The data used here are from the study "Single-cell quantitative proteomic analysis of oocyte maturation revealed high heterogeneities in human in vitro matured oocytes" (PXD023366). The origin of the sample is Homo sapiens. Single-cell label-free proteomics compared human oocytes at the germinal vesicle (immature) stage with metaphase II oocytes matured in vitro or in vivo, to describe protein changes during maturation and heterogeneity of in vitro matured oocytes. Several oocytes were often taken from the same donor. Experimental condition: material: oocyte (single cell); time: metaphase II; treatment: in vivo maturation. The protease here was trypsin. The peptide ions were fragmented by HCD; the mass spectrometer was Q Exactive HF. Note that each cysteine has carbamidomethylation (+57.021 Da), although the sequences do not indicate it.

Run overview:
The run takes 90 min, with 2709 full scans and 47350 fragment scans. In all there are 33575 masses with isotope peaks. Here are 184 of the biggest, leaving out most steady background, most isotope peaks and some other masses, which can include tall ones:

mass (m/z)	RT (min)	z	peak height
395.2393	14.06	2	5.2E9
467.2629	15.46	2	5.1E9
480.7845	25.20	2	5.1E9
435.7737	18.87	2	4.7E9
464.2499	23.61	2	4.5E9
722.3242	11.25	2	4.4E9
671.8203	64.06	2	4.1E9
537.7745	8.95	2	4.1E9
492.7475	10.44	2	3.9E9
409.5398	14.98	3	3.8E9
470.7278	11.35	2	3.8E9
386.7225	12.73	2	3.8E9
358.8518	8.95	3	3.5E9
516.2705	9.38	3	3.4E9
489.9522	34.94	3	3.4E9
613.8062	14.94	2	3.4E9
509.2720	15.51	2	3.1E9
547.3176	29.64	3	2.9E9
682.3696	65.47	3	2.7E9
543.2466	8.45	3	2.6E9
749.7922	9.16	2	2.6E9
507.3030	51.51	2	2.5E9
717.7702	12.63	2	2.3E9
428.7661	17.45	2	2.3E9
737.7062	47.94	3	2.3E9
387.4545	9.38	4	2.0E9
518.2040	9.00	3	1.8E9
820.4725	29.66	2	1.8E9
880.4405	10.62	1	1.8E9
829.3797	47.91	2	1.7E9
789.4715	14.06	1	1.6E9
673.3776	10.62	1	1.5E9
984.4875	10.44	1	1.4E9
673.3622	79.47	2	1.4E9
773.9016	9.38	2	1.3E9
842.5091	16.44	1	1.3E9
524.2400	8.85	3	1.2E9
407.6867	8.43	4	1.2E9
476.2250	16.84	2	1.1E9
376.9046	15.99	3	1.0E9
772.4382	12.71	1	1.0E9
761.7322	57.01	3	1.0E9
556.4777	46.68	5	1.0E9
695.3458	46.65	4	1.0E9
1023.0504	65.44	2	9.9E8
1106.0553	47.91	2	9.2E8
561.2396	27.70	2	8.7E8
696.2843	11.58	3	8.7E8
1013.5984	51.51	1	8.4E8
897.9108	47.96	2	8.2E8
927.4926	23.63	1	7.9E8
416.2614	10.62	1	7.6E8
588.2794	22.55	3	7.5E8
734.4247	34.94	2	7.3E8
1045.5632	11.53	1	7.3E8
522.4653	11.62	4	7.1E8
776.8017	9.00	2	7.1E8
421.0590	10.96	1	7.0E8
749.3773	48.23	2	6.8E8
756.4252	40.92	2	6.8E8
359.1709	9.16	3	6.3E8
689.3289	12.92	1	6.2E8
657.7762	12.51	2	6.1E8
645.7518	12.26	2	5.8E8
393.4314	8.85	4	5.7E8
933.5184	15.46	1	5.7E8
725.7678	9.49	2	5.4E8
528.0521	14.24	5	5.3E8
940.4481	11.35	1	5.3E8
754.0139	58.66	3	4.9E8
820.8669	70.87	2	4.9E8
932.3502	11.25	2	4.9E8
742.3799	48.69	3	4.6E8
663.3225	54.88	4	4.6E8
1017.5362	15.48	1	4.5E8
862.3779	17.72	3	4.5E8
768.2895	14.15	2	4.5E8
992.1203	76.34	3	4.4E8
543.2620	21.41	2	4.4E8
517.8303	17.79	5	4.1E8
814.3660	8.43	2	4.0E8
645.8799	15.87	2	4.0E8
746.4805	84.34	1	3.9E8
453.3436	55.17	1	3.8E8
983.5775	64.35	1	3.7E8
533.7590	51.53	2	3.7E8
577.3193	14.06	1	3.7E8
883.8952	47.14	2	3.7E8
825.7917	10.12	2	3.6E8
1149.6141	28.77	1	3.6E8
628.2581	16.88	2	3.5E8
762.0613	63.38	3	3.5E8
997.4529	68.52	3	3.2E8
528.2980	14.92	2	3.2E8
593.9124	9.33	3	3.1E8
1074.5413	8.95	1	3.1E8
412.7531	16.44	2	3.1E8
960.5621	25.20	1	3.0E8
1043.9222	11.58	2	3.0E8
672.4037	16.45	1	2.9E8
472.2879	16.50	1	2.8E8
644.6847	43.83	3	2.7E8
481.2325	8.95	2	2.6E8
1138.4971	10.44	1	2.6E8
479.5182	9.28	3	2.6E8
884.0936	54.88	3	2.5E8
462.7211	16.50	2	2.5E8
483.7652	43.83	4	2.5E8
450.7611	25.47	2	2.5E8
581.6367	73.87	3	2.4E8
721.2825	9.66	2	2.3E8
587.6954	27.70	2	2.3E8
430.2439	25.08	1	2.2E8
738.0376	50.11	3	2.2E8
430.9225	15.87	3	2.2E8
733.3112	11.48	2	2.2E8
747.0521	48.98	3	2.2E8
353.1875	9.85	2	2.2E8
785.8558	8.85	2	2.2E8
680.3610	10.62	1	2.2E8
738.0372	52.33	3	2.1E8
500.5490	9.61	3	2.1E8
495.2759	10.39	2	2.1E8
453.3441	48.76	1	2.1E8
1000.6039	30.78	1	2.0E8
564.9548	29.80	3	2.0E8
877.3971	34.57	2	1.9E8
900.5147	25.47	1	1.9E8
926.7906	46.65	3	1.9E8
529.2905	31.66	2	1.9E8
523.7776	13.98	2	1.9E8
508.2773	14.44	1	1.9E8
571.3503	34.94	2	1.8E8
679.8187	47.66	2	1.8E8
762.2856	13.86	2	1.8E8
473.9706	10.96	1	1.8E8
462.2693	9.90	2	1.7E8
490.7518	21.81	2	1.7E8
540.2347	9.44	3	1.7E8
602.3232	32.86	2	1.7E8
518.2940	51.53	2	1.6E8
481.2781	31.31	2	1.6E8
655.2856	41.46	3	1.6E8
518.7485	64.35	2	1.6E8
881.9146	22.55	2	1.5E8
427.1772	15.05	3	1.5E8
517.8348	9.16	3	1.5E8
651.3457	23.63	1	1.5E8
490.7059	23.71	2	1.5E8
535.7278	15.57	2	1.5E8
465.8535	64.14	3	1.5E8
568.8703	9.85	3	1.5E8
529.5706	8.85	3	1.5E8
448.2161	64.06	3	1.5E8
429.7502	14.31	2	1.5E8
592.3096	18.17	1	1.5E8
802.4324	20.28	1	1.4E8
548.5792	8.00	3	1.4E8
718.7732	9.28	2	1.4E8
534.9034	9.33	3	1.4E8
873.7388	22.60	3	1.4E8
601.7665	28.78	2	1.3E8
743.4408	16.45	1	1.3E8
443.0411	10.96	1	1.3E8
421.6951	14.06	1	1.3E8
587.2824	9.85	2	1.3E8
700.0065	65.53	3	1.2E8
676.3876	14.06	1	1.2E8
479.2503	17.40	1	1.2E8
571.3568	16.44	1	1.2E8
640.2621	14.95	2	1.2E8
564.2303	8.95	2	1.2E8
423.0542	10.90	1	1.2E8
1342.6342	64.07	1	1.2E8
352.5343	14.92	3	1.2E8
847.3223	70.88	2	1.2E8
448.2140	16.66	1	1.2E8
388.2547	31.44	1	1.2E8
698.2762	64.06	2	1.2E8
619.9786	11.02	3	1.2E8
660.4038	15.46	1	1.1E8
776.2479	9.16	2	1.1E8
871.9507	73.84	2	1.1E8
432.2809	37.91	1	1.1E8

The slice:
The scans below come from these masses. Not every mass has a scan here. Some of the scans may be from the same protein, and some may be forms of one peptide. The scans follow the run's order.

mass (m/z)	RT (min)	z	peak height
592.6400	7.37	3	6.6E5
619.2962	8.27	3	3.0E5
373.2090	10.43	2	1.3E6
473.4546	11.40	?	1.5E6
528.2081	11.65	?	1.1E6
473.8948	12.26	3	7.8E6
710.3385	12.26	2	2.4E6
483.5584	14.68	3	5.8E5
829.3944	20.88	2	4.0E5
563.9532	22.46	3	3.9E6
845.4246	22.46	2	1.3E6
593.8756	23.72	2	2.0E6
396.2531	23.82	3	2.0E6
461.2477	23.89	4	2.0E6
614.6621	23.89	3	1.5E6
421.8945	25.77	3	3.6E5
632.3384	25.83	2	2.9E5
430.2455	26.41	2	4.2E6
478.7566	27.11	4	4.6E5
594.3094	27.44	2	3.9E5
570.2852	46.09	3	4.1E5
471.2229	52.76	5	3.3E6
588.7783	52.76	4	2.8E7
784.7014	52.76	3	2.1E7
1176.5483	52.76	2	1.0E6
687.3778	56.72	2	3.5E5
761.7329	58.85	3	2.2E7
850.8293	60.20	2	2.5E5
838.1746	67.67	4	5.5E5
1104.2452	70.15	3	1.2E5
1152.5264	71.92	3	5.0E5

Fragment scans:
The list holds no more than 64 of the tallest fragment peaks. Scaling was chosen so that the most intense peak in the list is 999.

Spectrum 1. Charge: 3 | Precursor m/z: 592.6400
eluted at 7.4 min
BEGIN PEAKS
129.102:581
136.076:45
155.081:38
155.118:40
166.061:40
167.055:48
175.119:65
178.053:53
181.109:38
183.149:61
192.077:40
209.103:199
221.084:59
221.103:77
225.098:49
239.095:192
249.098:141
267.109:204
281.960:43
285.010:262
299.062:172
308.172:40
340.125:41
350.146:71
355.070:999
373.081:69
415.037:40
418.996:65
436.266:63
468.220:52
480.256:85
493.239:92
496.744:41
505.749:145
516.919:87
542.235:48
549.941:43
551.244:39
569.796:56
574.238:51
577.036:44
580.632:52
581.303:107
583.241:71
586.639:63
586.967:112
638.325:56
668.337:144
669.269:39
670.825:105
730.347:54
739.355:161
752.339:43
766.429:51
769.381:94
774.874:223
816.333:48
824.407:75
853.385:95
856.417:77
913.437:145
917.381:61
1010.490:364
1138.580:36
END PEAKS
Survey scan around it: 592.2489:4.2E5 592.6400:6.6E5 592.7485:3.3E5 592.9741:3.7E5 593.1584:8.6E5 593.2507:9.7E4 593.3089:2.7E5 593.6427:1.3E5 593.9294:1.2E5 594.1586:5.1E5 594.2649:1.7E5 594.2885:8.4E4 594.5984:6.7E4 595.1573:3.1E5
Proposed sequence: KVAHSDKPGSTSTASFR
Est. probability: 99%
Ions assigned: 175.119 is y(1), 308.172 is internal VAH, 340.125 is internal HSD, 436.266 is b(4), 468.220 is internal HSDK, 480.256 is y(4), 493.239 is y(14) 3+, 496.744 is y(10)-H2O 2+, 505.749 is y(10) 2+, 516.919 is y(15) 3+, 549.941 is y(16) 3+, 569.796 is y(11) 2+, 581.303 is y(5), 586.639 is precursor-H2O 3+, 586.967 is precursor-NH3 3+, 638.325 is b(6), 668.337 is y(6), 670.825 is y(13) 2+, 730.347 is y(14)-H2O 2+, 739.355 is y(14) 2+, 769.381 is y(7), 774.874 is y(15) 2+, 824.407 is y(16) 2+, 856.417 is y(8), 913.437 is y(9), 1010.490 is y(10), 1138.580 is y(11)

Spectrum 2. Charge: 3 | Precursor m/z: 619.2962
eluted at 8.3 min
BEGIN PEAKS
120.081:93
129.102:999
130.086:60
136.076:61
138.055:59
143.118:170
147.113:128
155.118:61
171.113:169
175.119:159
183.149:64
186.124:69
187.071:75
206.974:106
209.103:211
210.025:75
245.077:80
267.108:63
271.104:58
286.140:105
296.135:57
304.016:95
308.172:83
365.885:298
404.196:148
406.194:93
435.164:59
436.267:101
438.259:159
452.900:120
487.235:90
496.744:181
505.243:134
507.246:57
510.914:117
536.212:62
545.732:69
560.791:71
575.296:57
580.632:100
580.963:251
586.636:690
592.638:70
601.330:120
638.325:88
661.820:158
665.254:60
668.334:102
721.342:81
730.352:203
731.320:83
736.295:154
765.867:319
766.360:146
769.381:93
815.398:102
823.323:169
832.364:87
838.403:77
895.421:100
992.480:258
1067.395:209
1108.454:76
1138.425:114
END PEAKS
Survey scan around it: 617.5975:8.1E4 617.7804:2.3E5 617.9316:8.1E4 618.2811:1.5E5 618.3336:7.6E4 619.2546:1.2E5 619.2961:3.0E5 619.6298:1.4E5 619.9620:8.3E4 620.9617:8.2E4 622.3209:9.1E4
Against scan 1, this peptide measures about 79.97 Da heavier. Shared peaks include that scan's b(4), b(6), y(1), y(6) and y(7). Moved by the same mass, divided by the ion's charge: that scan's y(10) 2+ to 545.732.
Proposed sequence: KVAHSDKPGS[+79.9663]TSTASFR
Est. probability: 90%
Ions assigned: 120.081 is Imm-F, 175.119 is y(1), 296.135 is internal AHS, 308.172 is internal VAH, 436.267 is b(4), 496.744 is y(10)-H3PO4 2+, 545.732 is y(10) 2+, 560.791 is y(11)-H3PO4 2+, 586.636 is precursor-H3PO4 3+, 638.325 is b(6), 661.820 is y(13)-H3PO4 2+, 668.334 is y(6), 730.352 is y(14)-H3PO4 2+, 765.867 is y(15)-H3PO4 2+, 769.381 is y(7), 815.398 is y(16)-H3PO4 2+, 838.403 is y(8)-H3PO4, 895.421 is y(9)-H3PO4, 992.480 is y(10)-H3PO4

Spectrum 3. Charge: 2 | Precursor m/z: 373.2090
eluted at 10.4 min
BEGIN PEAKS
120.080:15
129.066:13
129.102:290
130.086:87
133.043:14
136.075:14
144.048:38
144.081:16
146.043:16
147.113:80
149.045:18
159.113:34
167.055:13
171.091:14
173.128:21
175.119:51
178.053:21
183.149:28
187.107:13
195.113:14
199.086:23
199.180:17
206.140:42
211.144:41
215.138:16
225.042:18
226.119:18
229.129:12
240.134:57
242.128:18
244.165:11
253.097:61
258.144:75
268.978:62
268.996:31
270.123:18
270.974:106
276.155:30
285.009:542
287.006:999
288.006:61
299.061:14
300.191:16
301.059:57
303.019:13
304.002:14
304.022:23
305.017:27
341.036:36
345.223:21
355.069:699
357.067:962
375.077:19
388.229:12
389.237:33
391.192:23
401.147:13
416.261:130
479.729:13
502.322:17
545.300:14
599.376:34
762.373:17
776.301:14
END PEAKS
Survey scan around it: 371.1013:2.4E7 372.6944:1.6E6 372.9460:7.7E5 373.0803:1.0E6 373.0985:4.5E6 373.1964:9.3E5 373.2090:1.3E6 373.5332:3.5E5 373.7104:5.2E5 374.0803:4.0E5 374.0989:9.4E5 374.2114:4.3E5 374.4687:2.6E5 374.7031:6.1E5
Proposed sequence: AAVDLEK
Est. probability: 75%
Ions assigned: 129.102 is y(1)-H2O, 130.086 is y(1)-NH3, 147.113 is y(1), 258.144 is y(2)-H2O, 276.155 is y(2), 389.237 is y(3)

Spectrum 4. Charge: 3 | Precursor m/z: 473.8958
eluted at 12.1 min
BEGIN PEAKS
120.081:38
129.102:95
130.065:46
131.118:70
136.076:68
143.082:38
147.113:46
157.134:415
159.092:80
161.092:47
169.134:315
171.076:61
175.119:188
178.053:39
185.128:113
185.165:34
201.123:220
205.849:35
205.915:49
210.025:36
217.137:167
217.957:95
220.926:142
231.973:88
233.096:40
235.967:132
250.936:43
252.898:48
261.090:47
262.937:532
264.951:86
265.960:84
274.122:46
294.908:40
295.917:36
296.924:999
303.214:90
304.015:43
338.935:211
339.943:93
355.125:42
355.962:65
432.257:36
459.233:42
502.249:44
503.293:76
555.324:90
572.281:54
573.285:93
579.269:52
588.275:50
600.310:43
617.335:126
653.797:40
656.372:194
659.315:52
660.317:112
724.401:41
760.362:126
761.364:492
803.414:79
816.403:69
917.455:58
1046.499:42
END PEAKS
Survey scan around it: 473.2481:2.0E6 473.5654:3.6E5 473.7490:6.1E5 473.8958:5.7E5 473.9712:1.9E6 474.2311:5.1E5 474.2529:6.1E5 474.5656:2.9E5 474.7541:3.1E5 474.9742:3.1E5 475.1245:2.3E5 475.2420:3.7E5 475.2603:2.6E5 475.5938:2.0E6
Proposed sequence: LMEENWNAEKR
Est. probability: 99%
Ions assigned: 159.092 is Imm-W, 175.119 is y(1), 217.137 is a(2), 303.214 is y(2), 432.257 is y(3), 459.233 is y(7) 2+, 503.293 is y(4), 579.269 is y(9)-H2O 2+, 588.275 is y(9) 2+, 600.310 is y(5)-NH3, 617.335 is y(5), 653.797 is y(10) 2+, 803.414 is y(6), 917.455 is y(7), 1046.499 is y(8)

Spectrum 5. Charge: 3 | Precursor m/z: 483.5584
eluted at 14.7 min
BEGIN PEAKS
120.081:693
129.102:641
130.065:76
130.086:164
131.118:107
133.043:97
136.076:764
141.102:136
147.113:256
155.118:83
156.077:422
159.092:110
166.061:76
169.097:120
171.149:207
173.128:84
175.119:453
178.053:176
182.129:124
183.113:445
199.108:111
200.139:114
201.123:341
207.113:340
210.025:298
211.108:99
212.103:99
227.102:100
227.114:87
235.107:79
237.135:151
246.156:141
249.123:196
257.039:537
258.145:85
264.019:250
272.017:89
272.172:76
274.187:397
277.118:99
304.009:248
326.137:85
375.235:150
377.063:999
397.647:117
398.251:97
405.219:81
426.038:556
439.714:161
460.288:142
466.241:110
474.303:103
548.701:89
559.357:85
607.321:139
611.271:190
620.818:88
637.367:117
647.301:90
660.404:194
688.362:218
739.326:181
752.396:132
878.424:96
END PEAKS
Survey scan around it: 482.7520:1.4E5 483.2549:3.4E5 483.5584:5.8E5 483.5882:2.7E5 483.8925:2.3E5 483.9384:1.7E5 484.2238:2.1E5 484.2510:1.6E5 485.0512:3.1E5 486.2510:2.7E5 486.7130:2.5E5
Proposed sequence: QVGCDHDYVSLR
Est. probability: 99%
Ions assigned: 133.043 is Imm-C(cam), 136.076 is Imm-Y, 175.119 is y(1), 200.139 is a(2), 211.108 is b(2)-NH3, 375.235 is y(3), 397.647 is b(7)-H2O 2+, 474.303 is y(4), 611.271 is y(10) 2+, 637.367 is y(5), 752.396 is y(6)

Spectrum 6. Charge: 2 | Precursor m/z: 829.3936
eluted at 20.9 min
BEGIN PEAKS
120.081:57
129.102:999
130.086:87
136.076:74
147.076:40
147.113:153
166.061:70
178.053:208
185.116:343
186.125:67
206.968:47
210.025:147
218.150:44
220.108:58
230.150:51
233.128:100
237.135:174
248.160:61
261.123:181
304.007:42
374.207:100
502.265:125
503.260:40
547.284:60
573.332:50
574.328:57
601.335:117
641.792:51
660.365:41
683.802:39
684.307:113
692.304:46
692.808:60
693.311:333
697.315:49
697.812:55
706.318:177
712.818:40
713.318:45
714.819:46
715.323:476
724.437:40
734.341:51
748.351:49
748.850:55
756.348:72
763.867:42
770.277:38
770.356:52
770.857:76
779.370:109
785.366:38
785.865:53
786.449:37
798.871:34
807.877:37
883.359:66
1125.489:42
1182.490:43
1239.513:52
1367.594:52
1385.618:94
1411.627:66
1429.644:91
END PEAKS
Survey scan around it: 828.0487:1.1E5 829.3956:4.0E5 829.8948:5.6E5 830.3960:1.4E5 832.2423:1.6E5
Proposed sequence: TKPYIQVDIGGGQTK with an iron(III) ion in place of three protons (+52.911 Da); the site is not settled
Est. probability: 40%
Ions assigned: 129.102 is y(1)-H2O, 130.086 is y(1)-NH3, 136.076 is Imm-Y, 147.113 is y(1), 230.150 is b(2), 248.160 is y(2), 547.284 is y(6), 660.365 is y(7), 714.819 is y(13) 2+, 770.356 is y(14)-NH3 2+, 770.857 is y(14)-NH3 2+ 13C

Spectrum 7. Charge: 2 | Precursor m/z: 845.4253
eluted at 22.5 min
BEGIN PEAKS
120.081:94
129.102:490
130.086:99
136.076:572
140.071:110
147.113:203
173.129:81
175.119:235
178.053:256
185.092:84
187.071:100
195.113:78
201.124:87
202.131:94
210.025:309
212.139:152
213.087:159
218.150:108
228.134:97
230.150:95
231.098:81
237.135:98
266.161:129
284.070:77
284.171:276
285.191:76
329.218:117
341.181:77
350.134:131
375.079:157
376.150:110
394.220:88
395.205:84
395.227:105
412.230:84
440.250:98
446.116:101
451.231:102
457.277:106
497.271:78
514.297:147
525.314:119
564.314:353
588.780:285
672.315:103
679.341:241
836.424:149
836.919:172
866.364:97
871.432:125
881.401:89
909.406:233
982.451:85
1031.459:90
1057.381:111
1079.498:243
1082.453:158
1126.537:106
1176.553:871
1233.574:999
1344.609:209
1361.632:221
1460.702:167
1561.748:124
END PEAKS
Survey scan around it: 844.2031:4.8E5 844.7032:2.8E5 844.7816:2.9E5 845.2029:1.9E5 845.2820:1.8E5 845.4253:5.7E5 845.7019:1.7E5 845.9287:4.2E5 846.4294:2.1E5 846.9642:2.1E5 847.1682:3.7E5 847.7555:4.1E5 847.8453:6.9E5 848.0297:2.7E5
Proposed sequence: KTVQGPPTSDDIFER
Est. probability: 99%
Ions assigned: 120.081 is Imm-F, 173.129 is internal TV-CO, 175.119 is y(1), 195.113 is internal PP, 201.124 is internal TV, 212.139 is b(2)-H2O, 228.134 is internal VQ, 230.150 is b(2), 329.218 is b(3), 440.250 is b(4)-NH3, 451.231 is y(3), 457.277 is b(4), 497.271 is b(5)-NH3, 514.297 is b(5), 564.314 is y(4), 588.780 is y(10) 2+, 672.315 is y(12)-H2O 2+, 679.341 is y(5), 836.424 is precursor-H2O 2+, 836.919 is precursor-NH3 2+, 881.401 is y(7), 982.451 is y(8), 1079.498 is y(9), 1126.537 is b(11), 1176.553 is y(10), 1233.574 is y(11), 1344.609 is y(12)-NH3, 1361.632 is y(12), 1460.702 is y(13), 1561.748 is y(14)

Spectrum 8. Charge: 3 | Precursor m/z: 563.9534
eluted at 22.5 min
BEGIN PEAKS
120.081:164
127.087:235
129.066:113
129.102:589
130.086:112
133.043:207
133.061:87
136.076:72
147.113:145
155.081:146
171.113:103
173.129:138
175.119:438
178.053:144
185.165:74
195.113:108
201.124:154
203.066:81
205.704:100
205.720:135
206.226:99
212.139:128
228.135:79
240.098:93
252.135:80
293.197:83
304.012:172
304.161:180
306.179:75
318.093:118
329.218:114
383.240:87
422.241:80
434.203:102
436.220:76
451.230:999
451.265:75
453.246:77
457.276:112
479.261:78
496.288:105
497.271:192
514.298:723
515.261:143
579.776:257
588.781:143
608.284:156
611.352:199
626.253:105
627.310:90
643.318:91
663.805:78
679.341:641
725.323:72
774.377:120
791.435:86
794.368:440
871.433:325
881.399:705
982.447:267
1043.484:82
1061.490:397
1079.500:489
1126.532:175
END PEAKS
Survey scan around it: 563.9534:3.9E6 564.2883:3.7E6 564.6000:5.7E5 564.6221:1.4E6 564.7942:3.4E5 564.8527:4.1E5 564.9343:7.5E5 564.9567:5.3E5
The same neutral mass as scan 7, at another charge and at about the same time. Shared peaks include that scan's b(11), y(1), y(3), y(5), y(7), y(8), y(9) and y(10) 2+.
Proposed sequence: KTVQGPPTSDDIFER
Est. probability: 99%
Ions assigned: 120.081 is Imm-F, 127.087 is internal GP-CO, 155.081 is internal GP, 173.129 is internal TV-CO, 175.119 is y(1), 195.113 is internal PP, 201.124 is internal TV, 203.066 is internal SD, 212.139 is b(2)-H2O, 228.135 is internal VQ, 252.135 is internal GPP, 304.161 is y(2), 306.179 is b(6) 2+, 318.093 is internal SDD, 329.218 is b(3), 434.203 is y(3)-NH3, 451.230 is y(3), 457.276 is b(4), 496.288 is b(5)-H2O, 497.271 is b(5)-NH3, 514.298 is b(5), 579.776 is y(10)-H2O 2+, 588.781 is y(10) 2+, 608.284 is y(11)-H2O 2+, 611.352 is b(6), 679.341 is y(5), 791.435 is b(8)-H2O, 794.368 is y(6), 881.399 is y(7), 982.447 is y(8), 1061.490 is y(9)-H2O, 1079.500 is y(9), 1126.532 is b(11)

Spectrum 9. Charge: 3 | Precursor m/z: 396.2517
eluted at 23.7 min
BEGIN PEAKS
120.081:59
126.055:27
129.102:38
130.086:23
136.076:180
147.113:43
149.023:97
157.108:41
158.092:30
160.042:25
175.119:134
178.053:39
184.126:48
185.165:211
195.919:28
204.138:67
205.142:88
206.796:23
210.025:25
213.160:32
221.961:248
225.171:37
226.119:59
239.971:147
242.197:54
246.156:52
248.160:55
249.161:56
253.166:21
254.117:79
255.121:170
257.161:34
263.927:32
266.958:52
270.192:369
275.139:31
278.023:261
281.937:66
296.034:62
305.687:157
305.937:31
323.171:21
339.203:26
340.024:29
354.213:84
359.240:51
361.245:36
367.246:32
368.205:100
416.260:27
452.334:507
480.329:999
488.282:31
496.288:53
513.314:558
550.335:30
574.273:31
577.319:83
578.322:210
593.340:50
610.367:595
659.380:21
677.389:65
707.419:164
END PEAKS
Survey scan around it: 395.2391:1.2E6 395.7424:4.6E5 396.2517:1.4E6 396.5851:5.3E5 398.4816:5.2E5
Proposed sequence: RLPLPPPQIR
Est. probability: 99%
Ions assigned: 157.108 is y(1)-H2O, 158.092 is y(1)-NH3, 175.119 is y(1), 184.126 is b(3) 2+, 226.119 is internal PQ, 242.197 is a(2), 253.166 is b(2)-NH3, 257.161 is y(4) 2+, 270.192 is b(2), 305.687 is y(5) 2+, 323.171 is internal PPQ, 339.203 is internal PQI, 354.213 is y(6) 2+, 367.246 is b(3), 416.260 is y(3), 452.334 is a(4), 480.329 is b(4), 496.288 is y(4)-NH3, 513.314 is y(4), 593.340 is y(5)-NH3, 610.367 is y(5), 707.419 is y(6)

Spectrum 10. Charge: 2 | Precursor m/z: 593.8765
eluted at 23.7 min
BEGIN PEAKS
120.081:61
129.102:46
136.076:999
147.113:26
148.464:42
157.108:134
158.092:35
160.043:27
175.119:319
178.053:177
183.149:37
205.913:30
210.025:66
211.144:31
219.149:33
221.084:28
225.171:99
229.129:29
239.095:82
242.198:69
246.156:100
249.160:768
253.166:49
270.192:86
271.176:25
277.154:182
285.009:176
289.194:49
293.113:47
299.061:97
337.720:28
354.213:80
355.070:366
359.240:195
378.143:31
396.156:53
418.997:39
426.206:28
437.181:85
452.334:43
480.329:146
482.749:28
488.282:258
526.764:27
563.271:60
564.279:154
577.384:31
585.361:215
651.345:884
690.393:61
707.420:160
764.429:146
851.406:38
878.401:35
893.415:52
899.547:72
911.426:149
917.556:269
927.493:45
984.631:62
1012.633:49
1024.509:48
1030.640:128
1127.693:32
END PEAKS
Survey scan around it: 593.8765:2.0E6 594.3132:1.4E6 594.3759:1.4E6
Same neutral mass as scan 9, in a different charge state and at about the same time. Shared peaks include that scan's b(2), b(4), y(1), y(6) and y(6) 2+.
Proposed sequence: RLPLPPPQIR
Est. probability: 99%
Ions assigned: 157.108 is y(1)-H2O, 158.092 is y(1)-NH3, 175.119 is y(1), 242.198 is a(2), 253.166 is b(2)-NH3, 270.192 is b(2), 271.176 is y(2)-NH3, 289.194 is b(5) 2+, 337.720 is b(6) 2+, 354.213 is y(6) 2+, 452.334 is a(4), 480.329 is b(4), 577.384 is b(5), 585.361 is precursor-NH3 2+, 690.393 is y(6)-NH3, 707.420 is y(6), 899.547 is b(8), 917.556 is y(8), 984.631 is a(9), 1012.633 is b(9), 1030.640 is y(9)

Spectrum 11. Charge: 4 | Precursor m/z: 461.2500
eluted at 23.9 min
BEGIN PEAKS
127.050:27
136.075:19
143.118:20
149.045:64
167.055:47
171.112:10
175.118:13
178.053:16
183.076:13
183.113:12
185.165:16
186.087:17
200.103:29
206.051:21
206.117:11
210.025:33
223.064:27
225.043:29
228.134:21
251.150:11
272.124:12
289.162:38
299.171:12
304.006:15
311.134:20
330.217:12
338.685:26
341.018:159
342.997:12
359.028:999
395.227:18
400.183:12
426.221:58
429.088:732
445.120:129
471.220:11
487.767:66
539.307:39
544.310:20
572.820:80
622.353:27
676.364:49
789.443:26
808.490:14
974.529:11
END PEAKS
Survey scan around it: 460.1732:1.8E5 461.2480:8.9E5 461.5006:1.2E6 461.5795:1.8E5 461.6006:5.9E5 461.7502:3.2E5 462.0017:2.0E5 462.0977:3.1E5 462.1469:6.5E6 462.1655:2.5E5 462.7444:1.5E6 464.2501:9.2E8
Proposed sequence: GDVQAQVGLGQLHLHGGR
Est. probability: 99%
Ions assigned: 175.118 is y(1), 272.124 is b(3), 289.162 is y(3), 338.685 is y(6) 2+, 395.227 is y(7) 2+, 400.183 is b(4), 426.221 is y(4), 471.220 is b(5), 487.767 is y(9) 2+, 539.307 is y(5), 544.310 is y(10) 2+, 572.820 is y(11) 2+, 622.353 is y(12) 2+, 676.364 is y(6), 789.443 is y(7), 974.529 is y(9)

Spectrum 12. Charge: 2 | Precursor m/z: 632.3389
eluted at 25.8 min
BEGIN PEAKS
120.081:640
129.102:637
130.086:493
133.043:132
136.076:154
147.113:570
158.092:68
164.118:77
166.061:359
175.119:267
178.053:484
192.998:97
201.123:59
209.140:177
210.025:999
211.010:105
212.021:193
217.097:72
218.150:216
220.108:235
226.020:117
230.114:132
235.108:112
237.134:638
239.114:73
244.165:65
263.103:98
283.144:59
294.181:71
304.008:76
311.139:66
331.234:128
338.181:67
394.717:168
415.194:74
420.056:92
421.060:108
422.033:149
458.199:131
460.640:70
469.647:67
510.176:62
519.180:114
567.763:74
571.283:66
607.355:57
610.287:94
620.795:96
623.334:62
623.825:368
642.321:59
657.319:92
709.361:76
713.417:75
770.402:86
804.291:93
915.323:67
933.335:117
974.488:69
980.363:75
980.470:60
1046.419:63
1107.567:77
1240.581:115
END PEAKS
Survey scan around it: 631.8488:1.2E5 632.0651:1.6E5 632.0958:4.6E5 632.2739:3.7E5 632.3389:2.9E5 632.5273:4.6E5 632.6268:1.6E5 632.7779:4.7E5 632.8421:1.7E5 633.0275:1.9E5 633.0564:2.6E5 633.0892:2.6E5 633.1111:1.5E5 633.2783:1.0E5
Proposed sequence: REELEIFTAR
Est. probability: 99%
Ions assigned: 120.081 is Imm-F, 158.092 is y(1)-NH3, 175.119 is y(1), 415.194 is b(3), 607.355 is y(5), 623.334 is precursor-H2O 2+, 623.825 is precursor-NH3 2+, 657.319 is b(5), 770.402 is b(6), 1107.567 is y(9)

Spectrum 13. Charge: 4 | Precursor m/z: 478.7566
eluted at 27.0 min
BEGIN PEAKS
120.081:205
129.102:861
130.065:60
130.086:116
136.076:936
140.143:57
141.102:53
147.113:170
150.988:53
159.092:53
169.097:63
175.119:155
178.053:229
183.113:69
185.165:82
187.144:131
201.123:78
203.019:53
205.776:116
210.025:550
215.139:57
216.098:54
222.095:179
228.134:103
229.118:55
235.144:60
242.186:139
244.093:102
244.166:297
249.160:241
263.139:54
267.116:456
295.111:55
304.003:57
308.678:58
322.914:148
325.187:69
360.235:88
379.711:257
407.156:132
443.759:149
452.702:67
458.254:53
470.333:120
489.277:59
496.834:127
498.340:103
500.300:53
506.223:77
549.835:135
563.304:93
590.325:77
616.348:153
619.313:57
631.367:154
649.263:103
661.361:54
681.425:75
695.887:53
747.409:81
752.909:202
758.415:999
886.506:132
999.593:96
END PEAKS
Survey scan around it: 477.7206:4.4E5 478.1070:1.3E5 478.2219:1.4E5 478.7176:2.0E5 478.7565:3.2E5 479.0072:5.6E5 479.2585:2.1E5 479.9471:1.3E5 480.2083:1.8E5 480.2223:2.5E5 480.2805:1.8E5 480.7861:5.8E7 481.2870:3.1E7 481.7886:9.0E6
Proposed sequence: MYLNEYVLKPATEGKR
Est. probability: 99%
Ions assigned: 136.076 is Imm-Y, 141.102 is internal PA-CO, 169.097 is internal PA, 175.119 is y(1), 216.098 is internal NE-CO, 228.134 is internal LN, 235.144 is internal YV-CO, 242.186 is internal LK, 244.093 is internal NE, 263.139 is internal YV, 267.116 is a(2), 295.111 is b(2), 360.235 is y(3), 379.711 is y(7) 2+, 407.156 is internal NEY, 443.759 is y(8) 2+, 489.277 is y(4), 500.300 is y(9) 2+, 506.223 is internal NEYV, 549.835 is y(10) 2+, 590.325 is y(5), 631.367 is y(11) 2+, 661.361 is y(6), 695.887 is y(12) 2+, 752.909 is y(13) 2+, 758.415 is y(7), 886.506 is y(8), 999.593 is y(9)

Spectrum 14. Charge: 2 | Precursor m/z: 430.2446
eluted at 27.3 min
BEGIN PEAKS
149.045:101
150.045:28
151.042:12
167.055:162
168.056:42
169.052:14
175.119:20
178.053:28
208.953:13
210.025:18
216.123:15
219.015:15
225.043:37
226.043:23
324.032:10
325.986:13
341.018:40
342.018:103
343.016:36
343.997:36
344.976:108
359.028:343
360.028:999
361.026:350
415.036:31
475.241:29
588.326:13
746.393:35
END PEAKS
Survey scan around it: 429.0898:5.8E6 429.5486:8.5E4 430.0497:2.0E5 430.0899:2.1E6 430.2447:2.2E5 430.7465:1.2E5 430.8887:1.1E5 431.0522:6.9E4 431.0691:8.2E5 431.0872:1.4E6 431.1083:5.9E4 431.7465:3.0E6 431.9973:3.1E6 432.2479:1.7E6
Proposed sequence: IGTLYHR
Est. probability: 80%
Ions assigned: 175.119 is y(1), 475.241 is y(3), 588.326 is y(4), 746.393 is y(6)

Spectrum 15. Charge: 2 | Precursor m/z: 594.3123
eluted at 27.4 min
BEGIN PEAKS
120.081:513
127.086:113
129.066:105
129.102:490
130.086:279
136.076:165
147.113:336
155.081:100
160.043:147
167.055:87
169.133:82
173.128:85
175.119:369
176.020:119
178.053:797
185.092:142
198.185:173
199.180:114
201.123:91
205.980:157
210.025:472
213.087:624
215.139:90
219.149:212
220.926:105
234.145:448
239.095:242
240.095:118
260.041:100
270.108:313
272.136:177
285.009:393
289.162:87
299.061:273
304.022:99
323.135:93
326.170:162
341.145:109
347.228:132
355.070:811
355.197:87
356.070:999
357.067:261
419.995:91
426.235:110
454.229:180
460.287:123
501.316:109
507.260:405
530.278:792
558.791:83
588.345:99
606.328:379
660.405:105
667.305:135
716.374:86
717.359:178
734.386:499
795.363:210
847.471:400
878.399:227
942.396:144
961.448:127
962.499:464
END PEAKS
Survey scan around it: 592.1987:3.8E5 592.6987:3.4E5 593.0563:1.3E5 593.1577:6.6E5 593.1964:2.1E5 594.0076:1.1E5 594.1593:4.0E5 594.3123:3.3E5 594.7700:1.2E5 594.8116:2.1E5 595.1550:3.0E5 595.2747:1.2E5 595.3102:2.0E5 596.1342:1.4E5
Proposed sequence: AGPDLQVCISK
Est. probability: 90%
Ions assigned: 129.066 is b(2), 129.102 is y(1)-H2O, 130.086 is y(1)-NH3, 147.113 is y(1), 234.145 is y(2), 270.108 is internal GPD, 323.135 is b(4)-H2O, 326.170 is internal PDL, 341.145 is b(4), 347.228 is y(3), 426.235 is a(5), 454.229 is b(5), 507.260 is y(4), 530.278 is y(9) 2+, 558.791 is y(10) 2+, 606.328 is y(5), 716.374 is y(6)-H2O, 717.359 is y(6)-NH3, 734.386 is y(6), 847.471 is y(7), 962.499 is y(8)

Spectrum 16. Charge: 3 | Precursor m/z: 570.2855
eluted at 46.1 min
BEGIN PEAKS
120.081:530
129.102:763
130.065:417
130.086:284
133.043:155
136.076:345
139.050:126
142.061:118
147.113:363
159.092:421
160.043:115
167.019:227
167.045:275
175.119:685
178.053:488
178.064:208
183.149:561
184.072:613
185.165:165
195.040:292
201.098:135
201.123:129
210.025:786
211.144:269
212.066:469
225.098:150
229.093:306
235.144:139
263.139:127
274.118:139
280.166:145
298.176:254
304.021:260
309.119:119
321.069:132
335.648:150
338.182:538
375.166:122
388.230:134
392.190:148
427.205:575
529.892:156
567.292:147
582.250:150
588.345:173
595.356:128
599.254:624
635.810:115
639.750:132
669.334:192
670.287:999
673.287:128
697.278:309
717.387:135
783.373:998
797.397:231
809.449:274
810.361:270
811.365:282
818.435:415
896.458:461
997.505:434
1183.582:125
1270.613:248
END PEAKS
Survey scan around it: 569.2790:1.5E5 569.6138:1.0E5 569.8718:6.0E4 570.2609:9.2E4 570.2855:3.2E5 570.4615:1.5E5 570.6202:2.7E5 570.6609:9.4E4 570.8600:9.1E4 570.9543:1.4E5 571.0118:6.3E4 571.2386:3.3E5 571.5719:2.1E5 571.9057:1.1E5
Proposed sequence: NNPLSWTIIAGDHDR
Est. probability: 99%
Ions assigned: 159.092 is Imm-W, 175.119 is y(1), 201.098 is a(2), 212.066 is b(2)-NH3, 229.093 is b(2), 280.166 is internal PLS-H2O, 298.176 is internal PLS, 309.119 is b(3)-NH3, 335.648 is y(6) 2+, 375.166 is internal SWT, 392.190 is y(7) 2+, 427.205 is y(3), 599.254 is y(5), 635.810 is y(11) 2+, 670.287 is y(6), 783.373 is y(7), 896.458 is y(8), 997.505 is y(9), 1183.582 is y(10), 1270.613 is y(11)

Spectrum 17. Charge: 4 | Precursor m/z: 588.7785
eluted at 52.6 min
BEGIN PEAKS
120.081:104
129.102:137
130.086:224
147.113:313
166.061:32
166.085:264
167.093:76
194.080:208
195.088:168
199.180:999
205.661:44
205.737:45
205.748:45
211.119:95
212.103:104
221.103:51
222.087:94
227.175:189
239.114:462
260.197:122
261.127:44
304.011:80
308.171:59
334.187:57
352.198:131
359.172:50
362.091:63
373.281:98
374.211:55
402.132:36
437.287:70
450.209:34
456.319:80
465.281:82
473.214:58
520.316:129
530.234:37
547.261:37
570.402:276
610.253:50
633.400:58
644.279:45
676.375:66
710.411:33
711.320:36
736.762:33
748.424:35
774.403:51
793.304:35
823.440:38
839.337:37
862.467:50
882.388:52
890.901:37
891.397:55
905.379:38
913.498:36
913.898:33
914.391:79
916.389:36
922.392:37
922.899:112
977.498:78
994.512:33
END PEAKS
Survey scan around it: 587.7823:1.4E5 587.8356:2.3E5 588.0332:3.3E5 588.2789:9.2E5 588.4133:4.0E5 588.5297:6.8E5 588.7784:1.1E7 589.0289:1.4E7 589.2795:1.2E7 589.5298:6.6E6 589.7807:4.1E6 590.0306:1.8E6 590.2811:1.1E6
Proposed sequence: IITHPNFNGNTLDNDIM[+15.9949]LIK with an iron(III) ion in place of three protons (+52.911 Da) (unlocalised)
Est. probability: 90%
Ions assigned: 120.081 is Imm-F, 129.102 is y(1)-H2O, 130.086 is y(1)-NH3, 147.113 is y(1), 199.180 is a(2), 211.119 is internal TH-CO, 212.103 is internal PN, 221.103 is internal TH-H2O, 227.175 is b(2), 239.114 is internal TH, 260.197 is y(2), 261.127 is internal IM[+15.9949], 334.187 is internal ITH-H2O, 352.198 is internal ITH, 359.172 is internal PNF, 373.281 is y(3), 374.211 is internal IM[+15.9949]L, 437.287 is a(4), 450.209 is internal THPN, 456.319 is y(4)-CH4SO, 465.281 is b(4), 473.214 is internal PNFN, 520.316 is y(4), 530.234 is internal PNFNG, 633.400 is y(5), 644.279 is internal PNFNGN, 676.375 is b(6), 748.424 is y(6), 823.440 is b(7), 862.467 is y(7), 994.512 is b(9)

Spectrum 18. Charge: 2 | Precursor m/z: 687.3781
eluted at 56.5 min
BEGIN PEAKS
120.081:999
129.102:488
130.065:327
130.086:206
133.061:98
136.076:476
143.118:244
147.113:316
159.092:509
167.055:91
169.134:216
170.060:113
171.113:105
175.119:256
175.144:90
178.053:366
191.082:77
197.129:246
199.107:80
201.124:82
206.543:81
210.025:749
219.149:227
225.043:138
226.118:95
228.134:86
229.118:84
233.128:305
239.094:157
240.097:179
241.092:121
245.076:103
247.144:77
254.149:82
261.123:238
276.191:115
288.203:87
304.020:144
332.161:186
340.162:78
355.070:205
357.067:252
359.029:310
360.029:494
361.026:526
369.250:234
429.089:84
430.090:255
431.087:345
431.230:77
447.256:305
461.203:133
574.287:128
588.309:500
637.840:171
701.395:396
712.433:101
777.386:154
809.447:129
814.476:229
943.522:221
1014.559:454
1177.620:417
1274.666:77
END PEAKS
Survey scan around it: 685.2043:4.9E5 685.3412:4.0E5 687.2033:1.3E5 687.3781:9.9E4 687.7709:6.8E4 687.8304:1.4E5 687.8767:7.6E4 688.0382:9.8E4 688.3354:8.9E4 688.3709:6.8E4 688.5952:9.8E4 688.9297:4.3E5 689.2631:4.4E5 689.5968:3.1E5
Proposed sequence: VPYAELLGLQDR
Est. probability: 99%
Ions assigned: 136.076 is Imm-Y, 169.134 is a(2), 175.119 is y(1), 197.129 is b(2), 332.161 is internal PYA, 431.230 is b(4), 461.203 is internal PYAE, 574.287 is internal PYAEL, 588.309 is y(5), 637.840 is y(11) 2+, 701.395 is y(6), 814.476 is y(7), 943.522 is y(8), 1014.559 is y(9), 1177.620 is y(10), 1274.666 is y(11)

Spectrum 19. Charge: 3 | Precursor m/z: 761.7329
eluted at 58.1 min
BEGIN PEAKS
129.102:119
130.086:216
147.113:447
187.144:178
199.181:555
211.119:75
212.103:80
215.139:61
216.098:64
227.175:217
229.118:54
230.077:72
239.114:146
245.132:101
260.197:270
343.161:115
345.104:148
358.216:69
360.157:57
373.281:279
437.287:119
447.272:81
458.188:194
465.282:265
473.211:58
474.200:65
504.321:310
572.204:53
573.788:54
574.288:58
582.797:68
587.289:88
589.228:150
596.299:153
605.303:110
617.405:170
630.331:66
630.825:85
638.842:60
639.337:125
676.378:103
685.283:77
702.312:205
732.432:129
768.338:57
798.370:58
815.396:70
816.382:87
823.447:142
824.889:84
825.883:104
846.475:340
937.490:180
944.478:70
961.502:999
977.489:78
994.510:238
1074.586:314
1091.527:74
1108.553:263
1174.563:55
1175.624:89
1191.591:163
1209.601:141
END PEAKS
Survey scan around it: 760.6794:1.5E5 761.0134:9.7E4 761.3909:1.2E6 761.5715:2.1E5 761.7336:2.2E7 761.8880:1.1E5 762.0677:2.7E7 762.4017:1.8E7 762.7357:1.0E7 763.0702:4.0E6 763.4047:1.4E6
Relative to scan 17, the neutral mass is about 68.91 Da lighter. Shared peaks include scan 17's b(2), b(4), b(6), b(7), b(9), y(1), y(2) and y(3).
Proposed sequence: IITHPNFNGNTLDNDIMLIK
Est. probability: 99%
Ions assigned: 129.102 is y(1)-H2O, 130.086 is y(1)-NH3, 147.113 is y(1), 187.144 is y(3) 2+, 199.181 is a(2), 211.119 is internal TH-CO, 212.103 is internal PN, 215.139 is internal IT, 216.098 is internal NT, 227.175 is b(2), 229.118 is internal LD, 230.077 is internal DN, 239.114 is internal TH, 245.132 is internal IM, 260.197 is y(2), 343.161 is internal LDN, 345.104 is internal DND, 358.216 is internal IML, 360.157 is internal DIM, 373.281 is y(3), 437.287 is a(4), 447.272 is b(4)-H2O, 458.188 is internal LDND, 465.282 is b(4), 473.211 is internal PNFN, 474.200 is internal NDIM, 504.321 is y(4), 596.299 is b(11)-H2O 2+, 605.303 is b(11) 2+, 617.405 is y(5), 676.378 is b(6), 732.432 is y(6), 823.447 is b(7), 824.889 is b(15)-H2O 2+, 846.475 is y(7), 937.490 is b(8), 944.478 is y(8)-NH3, 961.502 is y(8), 977.489 is b(9)-NH3, 994.510 is b(9), 1074.586 is y(9), 1091.527 is b(10)-NH3, 1108.553 is b(10), 1175.624 is y(10), 1191.591 is b(11)-H2O, 1209.601 is b(11)

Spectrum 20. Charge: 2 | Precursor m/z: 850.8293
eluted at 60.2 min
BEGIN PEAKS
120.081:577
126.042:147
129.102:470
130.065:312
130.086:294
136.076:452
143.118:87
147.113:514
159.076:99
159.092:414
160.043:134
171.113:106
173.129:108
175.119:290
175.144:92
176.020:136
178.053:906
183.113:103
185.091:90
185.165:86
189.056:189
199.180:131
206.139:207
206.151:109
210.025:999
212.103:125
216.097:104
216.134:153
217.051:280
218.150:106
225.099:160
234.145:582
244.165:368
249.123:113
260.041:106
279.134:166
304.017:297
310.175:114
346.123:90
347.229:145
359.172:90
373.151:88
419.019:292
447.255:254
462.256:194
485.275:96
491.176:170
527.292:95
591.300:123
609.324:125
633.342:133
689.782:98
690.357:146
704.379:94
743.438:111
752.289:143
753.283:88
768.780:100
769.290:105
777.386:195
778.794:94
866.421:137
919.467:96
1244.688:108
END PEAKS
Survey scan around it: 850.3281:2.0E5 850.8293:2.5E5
Proposed sequence: unidentified

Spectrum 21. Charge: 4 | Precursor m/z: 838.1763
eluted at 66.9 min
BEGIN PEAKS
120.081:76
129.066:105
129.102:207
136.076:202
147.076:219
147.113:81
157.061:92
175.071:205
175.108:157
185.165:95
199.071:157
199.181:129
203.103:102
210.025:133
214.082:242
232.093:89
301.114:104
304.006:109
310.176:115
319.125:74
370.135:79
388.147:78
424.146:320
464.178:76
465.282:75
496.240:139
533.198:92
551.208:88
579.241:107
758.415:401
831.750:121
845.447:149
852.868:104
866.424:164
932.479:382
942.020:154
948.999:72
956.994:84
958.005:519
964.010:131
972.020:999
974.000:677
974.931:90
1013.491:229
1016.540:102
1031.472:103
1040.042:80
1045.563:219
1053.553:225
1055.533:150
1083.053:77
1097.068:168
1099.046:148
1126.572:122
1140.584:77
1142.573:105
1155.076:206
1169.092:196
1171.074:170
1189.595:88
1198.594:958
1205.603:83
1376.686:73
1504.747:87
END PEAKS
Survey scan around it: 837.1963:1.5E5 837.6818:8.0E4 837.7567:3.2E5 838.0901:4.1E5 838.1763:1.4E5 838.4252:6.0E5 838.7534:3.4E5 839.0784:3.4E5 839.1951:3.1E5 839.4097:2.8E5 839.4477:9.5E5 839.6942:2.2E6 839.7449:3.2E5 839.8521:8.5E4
Proposed sequence: IITHPNFNGNTLDNDIM[+15.9949]LIKLSSPATLNSR plus an aluminium ion in place of three protons (+23.958 Da), site not determined
Est. probability: 40%
Ions assigned: 120.081 is Imm-F, 199.181 is a(2), 465.282 is b(4), 758.415 is y(7), 845.447 is y(8), 932.479 is y(9), 956.994 is y(17) 2+, 1045.563 is y(10), 1198.594 is y(22)-NH3 2+

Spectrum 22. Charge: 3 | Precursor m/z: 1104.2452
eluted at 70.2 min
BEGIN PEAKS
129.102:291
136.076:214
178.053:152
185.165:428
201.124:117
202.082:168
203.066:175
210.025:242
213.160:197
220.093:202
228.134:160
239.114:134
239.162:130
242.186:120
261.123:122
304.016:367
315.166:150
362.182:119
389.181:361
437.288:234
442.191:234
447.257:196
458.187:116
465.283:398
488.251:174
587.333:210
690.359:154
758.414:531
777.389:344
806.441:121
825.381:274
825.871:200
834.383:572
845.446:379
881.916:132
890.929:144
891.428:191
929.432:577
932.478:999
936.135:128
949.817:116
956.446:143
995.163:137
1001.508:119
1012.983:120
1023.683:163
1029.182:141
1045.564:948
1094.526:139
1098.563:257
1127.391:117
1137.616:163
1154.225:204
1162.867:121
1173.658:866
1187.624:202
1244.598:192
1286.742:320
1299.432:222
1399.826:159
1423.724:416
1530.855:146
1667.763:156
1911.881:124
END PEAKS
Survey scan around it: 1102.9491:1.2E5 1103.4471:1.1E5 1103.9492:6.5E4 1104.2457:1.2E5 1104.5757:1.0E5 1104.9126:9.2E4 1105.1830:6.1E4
Proposed sequence: IITHPNFNGN[+0.9840]TLDNDIMLIKLSSPATLNSR
Est. probability: 35%
Lower-ranked matches: IITHPNFN[+0.9840]GNTLDNDIMLIKLSSPATLNSR - 25%; IITHPNFNGNTLDN[+0.9840]DIMLIKLSSPATLNSR - 15%; IITHPN[+0.9840]FNGNTLDNDIMLIKLSSPATLNSR - 5%
Ions assigned (first sequence): 201.124 is internal LS, 202.082 is internal NS, 228.134 is internal LN, 239.114 is internal TH, 242.186 is internal IK, 315.166 is internal LNS, 437.288 is a(4), 458.187 is internal LDND, 465.283 is b(4), 587.333 is y(11) 2+, 758.414 is y(7), 825.381 is b(15)-H2O 2+, 825.871 is b(15)-NH3 2+, 834.383 is b(15) 2+, 845.446 is y(8), 881.916 is b(16)-H2O 2+, 890.929 is b(16) 2+, 891.428 is b(16) 2+ 13C, 932.478 is y(9), 956.446 is b(17) 2+, 995.163 is y(27) 3+, 1012.983 is b(18) 2+, 1045.564 is y(10), 1098.563 is precursor-NH3 3+, 1173.658 is y(11), 1187.624 is y(22) 2+, 1286.742 is y(12), 1399.826 is y(13), 1423.724 is y(26) 2+, 1530.855 is y(14), 1667.763 is b(15), 1911.881 is b(17)

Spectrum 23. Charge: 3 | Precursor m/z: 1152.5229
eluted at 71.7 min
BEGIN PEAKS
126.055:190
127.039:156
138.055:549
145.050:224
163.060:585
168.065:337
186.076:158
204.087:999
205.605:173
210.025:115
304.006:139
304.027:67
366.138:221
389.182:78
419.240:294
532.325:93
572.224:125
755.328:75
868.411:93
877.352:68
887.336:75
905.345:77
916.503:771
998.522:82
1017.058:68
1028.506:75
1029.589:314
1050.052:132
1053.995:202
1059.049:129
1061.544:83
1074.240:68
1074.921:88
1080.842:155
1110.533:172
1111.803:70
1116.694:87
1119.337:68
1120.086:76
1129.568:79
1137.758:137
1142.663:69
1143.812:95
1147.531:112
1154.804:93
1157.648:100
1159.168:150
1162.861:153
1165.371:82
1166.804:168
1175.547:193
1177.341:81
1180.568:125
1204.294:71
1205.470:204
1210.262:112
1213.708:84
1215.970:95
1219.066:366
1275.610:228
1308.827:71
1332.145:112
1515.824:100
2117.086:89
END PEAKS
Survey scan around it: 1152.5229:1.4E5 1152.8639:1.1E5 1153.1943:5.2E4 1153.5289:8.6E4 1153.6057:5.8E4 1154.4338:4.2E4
Proposed sequence: unassigned

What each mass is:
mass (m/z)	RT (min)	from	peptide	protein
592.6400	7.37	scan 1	KVAHSDKPGSTSTASFR	VAPA
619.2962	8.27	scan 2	KVAHSDKPGS[+79.9663]TSTASFR	VAPA
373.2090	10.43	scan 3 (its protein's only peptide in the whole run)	AAVDLEK (uncertain)	PFKL, if the peptide is right (rests on one peptide)
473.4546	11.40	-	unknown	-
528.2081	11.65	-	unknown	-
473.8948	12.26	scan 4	LMEENWNAEKR	ZP3
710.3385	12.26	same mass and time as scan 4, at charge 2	LMEENWNAEKR	ZP3
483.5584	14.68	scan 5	QVGCDHDYVSLR	OVCH1
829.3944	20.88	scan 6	TKPYIQVDIGGGQTK with an iron(III) ion in place of three protons (+52.911 Da) (unlocalised) (only a guess)	HSPA5, if the peptide is right
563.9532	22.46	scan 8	KTVQGPPTSDDIFER	OAT
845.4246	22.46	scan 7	KTVQGPPTSDDIFER	OAT
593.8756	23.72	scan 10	RLPLPPPQIR	OOEP
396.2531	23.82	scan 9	RLPLPPPQIR	OOEP
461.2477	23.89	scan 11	GDVQAQVGLGQLHLHGGR	SEL1L
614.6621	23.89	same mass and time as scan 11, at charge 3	GDVQAQVGLGQLHLHGGR	SEL1L
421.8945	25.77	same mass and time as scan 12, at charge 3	REELEIFTAR	GPHA2
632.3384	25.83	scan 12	REELEIFTAR	GPHA2
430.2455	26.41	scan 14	IGTLYHR (uncertain)	PON2, if the peptide is right
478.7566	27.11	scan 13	MYLNEYVLKPATEGKR	ATAD3C
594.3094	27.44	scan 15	AGPDLQVCISK	GPC5
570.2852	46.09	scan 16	NNPLSWTIIAGDHDR	OVCH1
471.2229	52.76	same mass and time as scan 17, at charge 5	IITHPNFNGNTLDNDIM[+15.9949]LIK plus an iron(III) ion in place of three protons (+52.911 Da), site not determined	Trypsin (P00761) of Sus scrofa, a contaminant
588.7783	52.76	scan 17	IITHPNFNGNTLDNDIM[+15.9949]LIK with an iron(III) ion in place of three protons (+52.911 Da); the site is not settled	Trypsin (P00761) of Sus scrofa, a contaminant
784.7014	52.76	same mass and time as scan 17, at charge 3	IITHPNFNGNTLDNDIM[+15.9949]LIK + an iron(III) ion in place of three protons (+52.911 Da) (site open)	Trypsin (P00761) of Sus scrofa, a contaminant
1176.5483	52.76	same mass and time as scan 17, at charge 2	IITHPNFNGNTLDNDIM[+15.9949]LIK + an iron(III) ion in place of three protons (+52.911 Da) (site open)	Trypsin (P00761) of Sus scrofa, a contaminant
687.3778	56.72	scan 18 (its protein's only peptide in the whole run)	VPYAELLGLQDR	LIPT2 (rests on one peptide)
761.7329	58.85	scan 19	IITHPNFNGNTLDNDIMLIK	Trypsin (P00761) of Sus scrofa, a contaminant
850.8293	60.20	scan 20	unknown	-
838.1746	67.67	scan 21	IITHPNFNGNTLDNDIM[+15.9949]LIKLSSPATLNSR with an aluminium ion in place of three protons (+23.958 Da); the site is not settled (only a guess)	Trypsin (P00761) of Sus scrofa, a contaminant, if the peptide is right
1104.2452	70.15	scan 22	IITHPNFNGN[+0.9840]TLDNDIMLIKLSSPATLNSR (site uncertain)	Trypsin (P00761) of Sus scrofa, a contaminant
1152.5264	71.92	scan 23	unknown	-

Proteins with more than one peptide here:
- Scans 5 and 16: 2 peptides of Ovochymase-1 (OVCH1, Q7RTY7). These scans cover residues 338-349 and 621-635 of its 1134 residues.
- Scans 17, 19 and 22: 2 peptides of Trypsin (P00761, Sus scrofa), a common contaminant. These scans cover residues 78-107 of its 231 residues. Scan 21 may belong here too.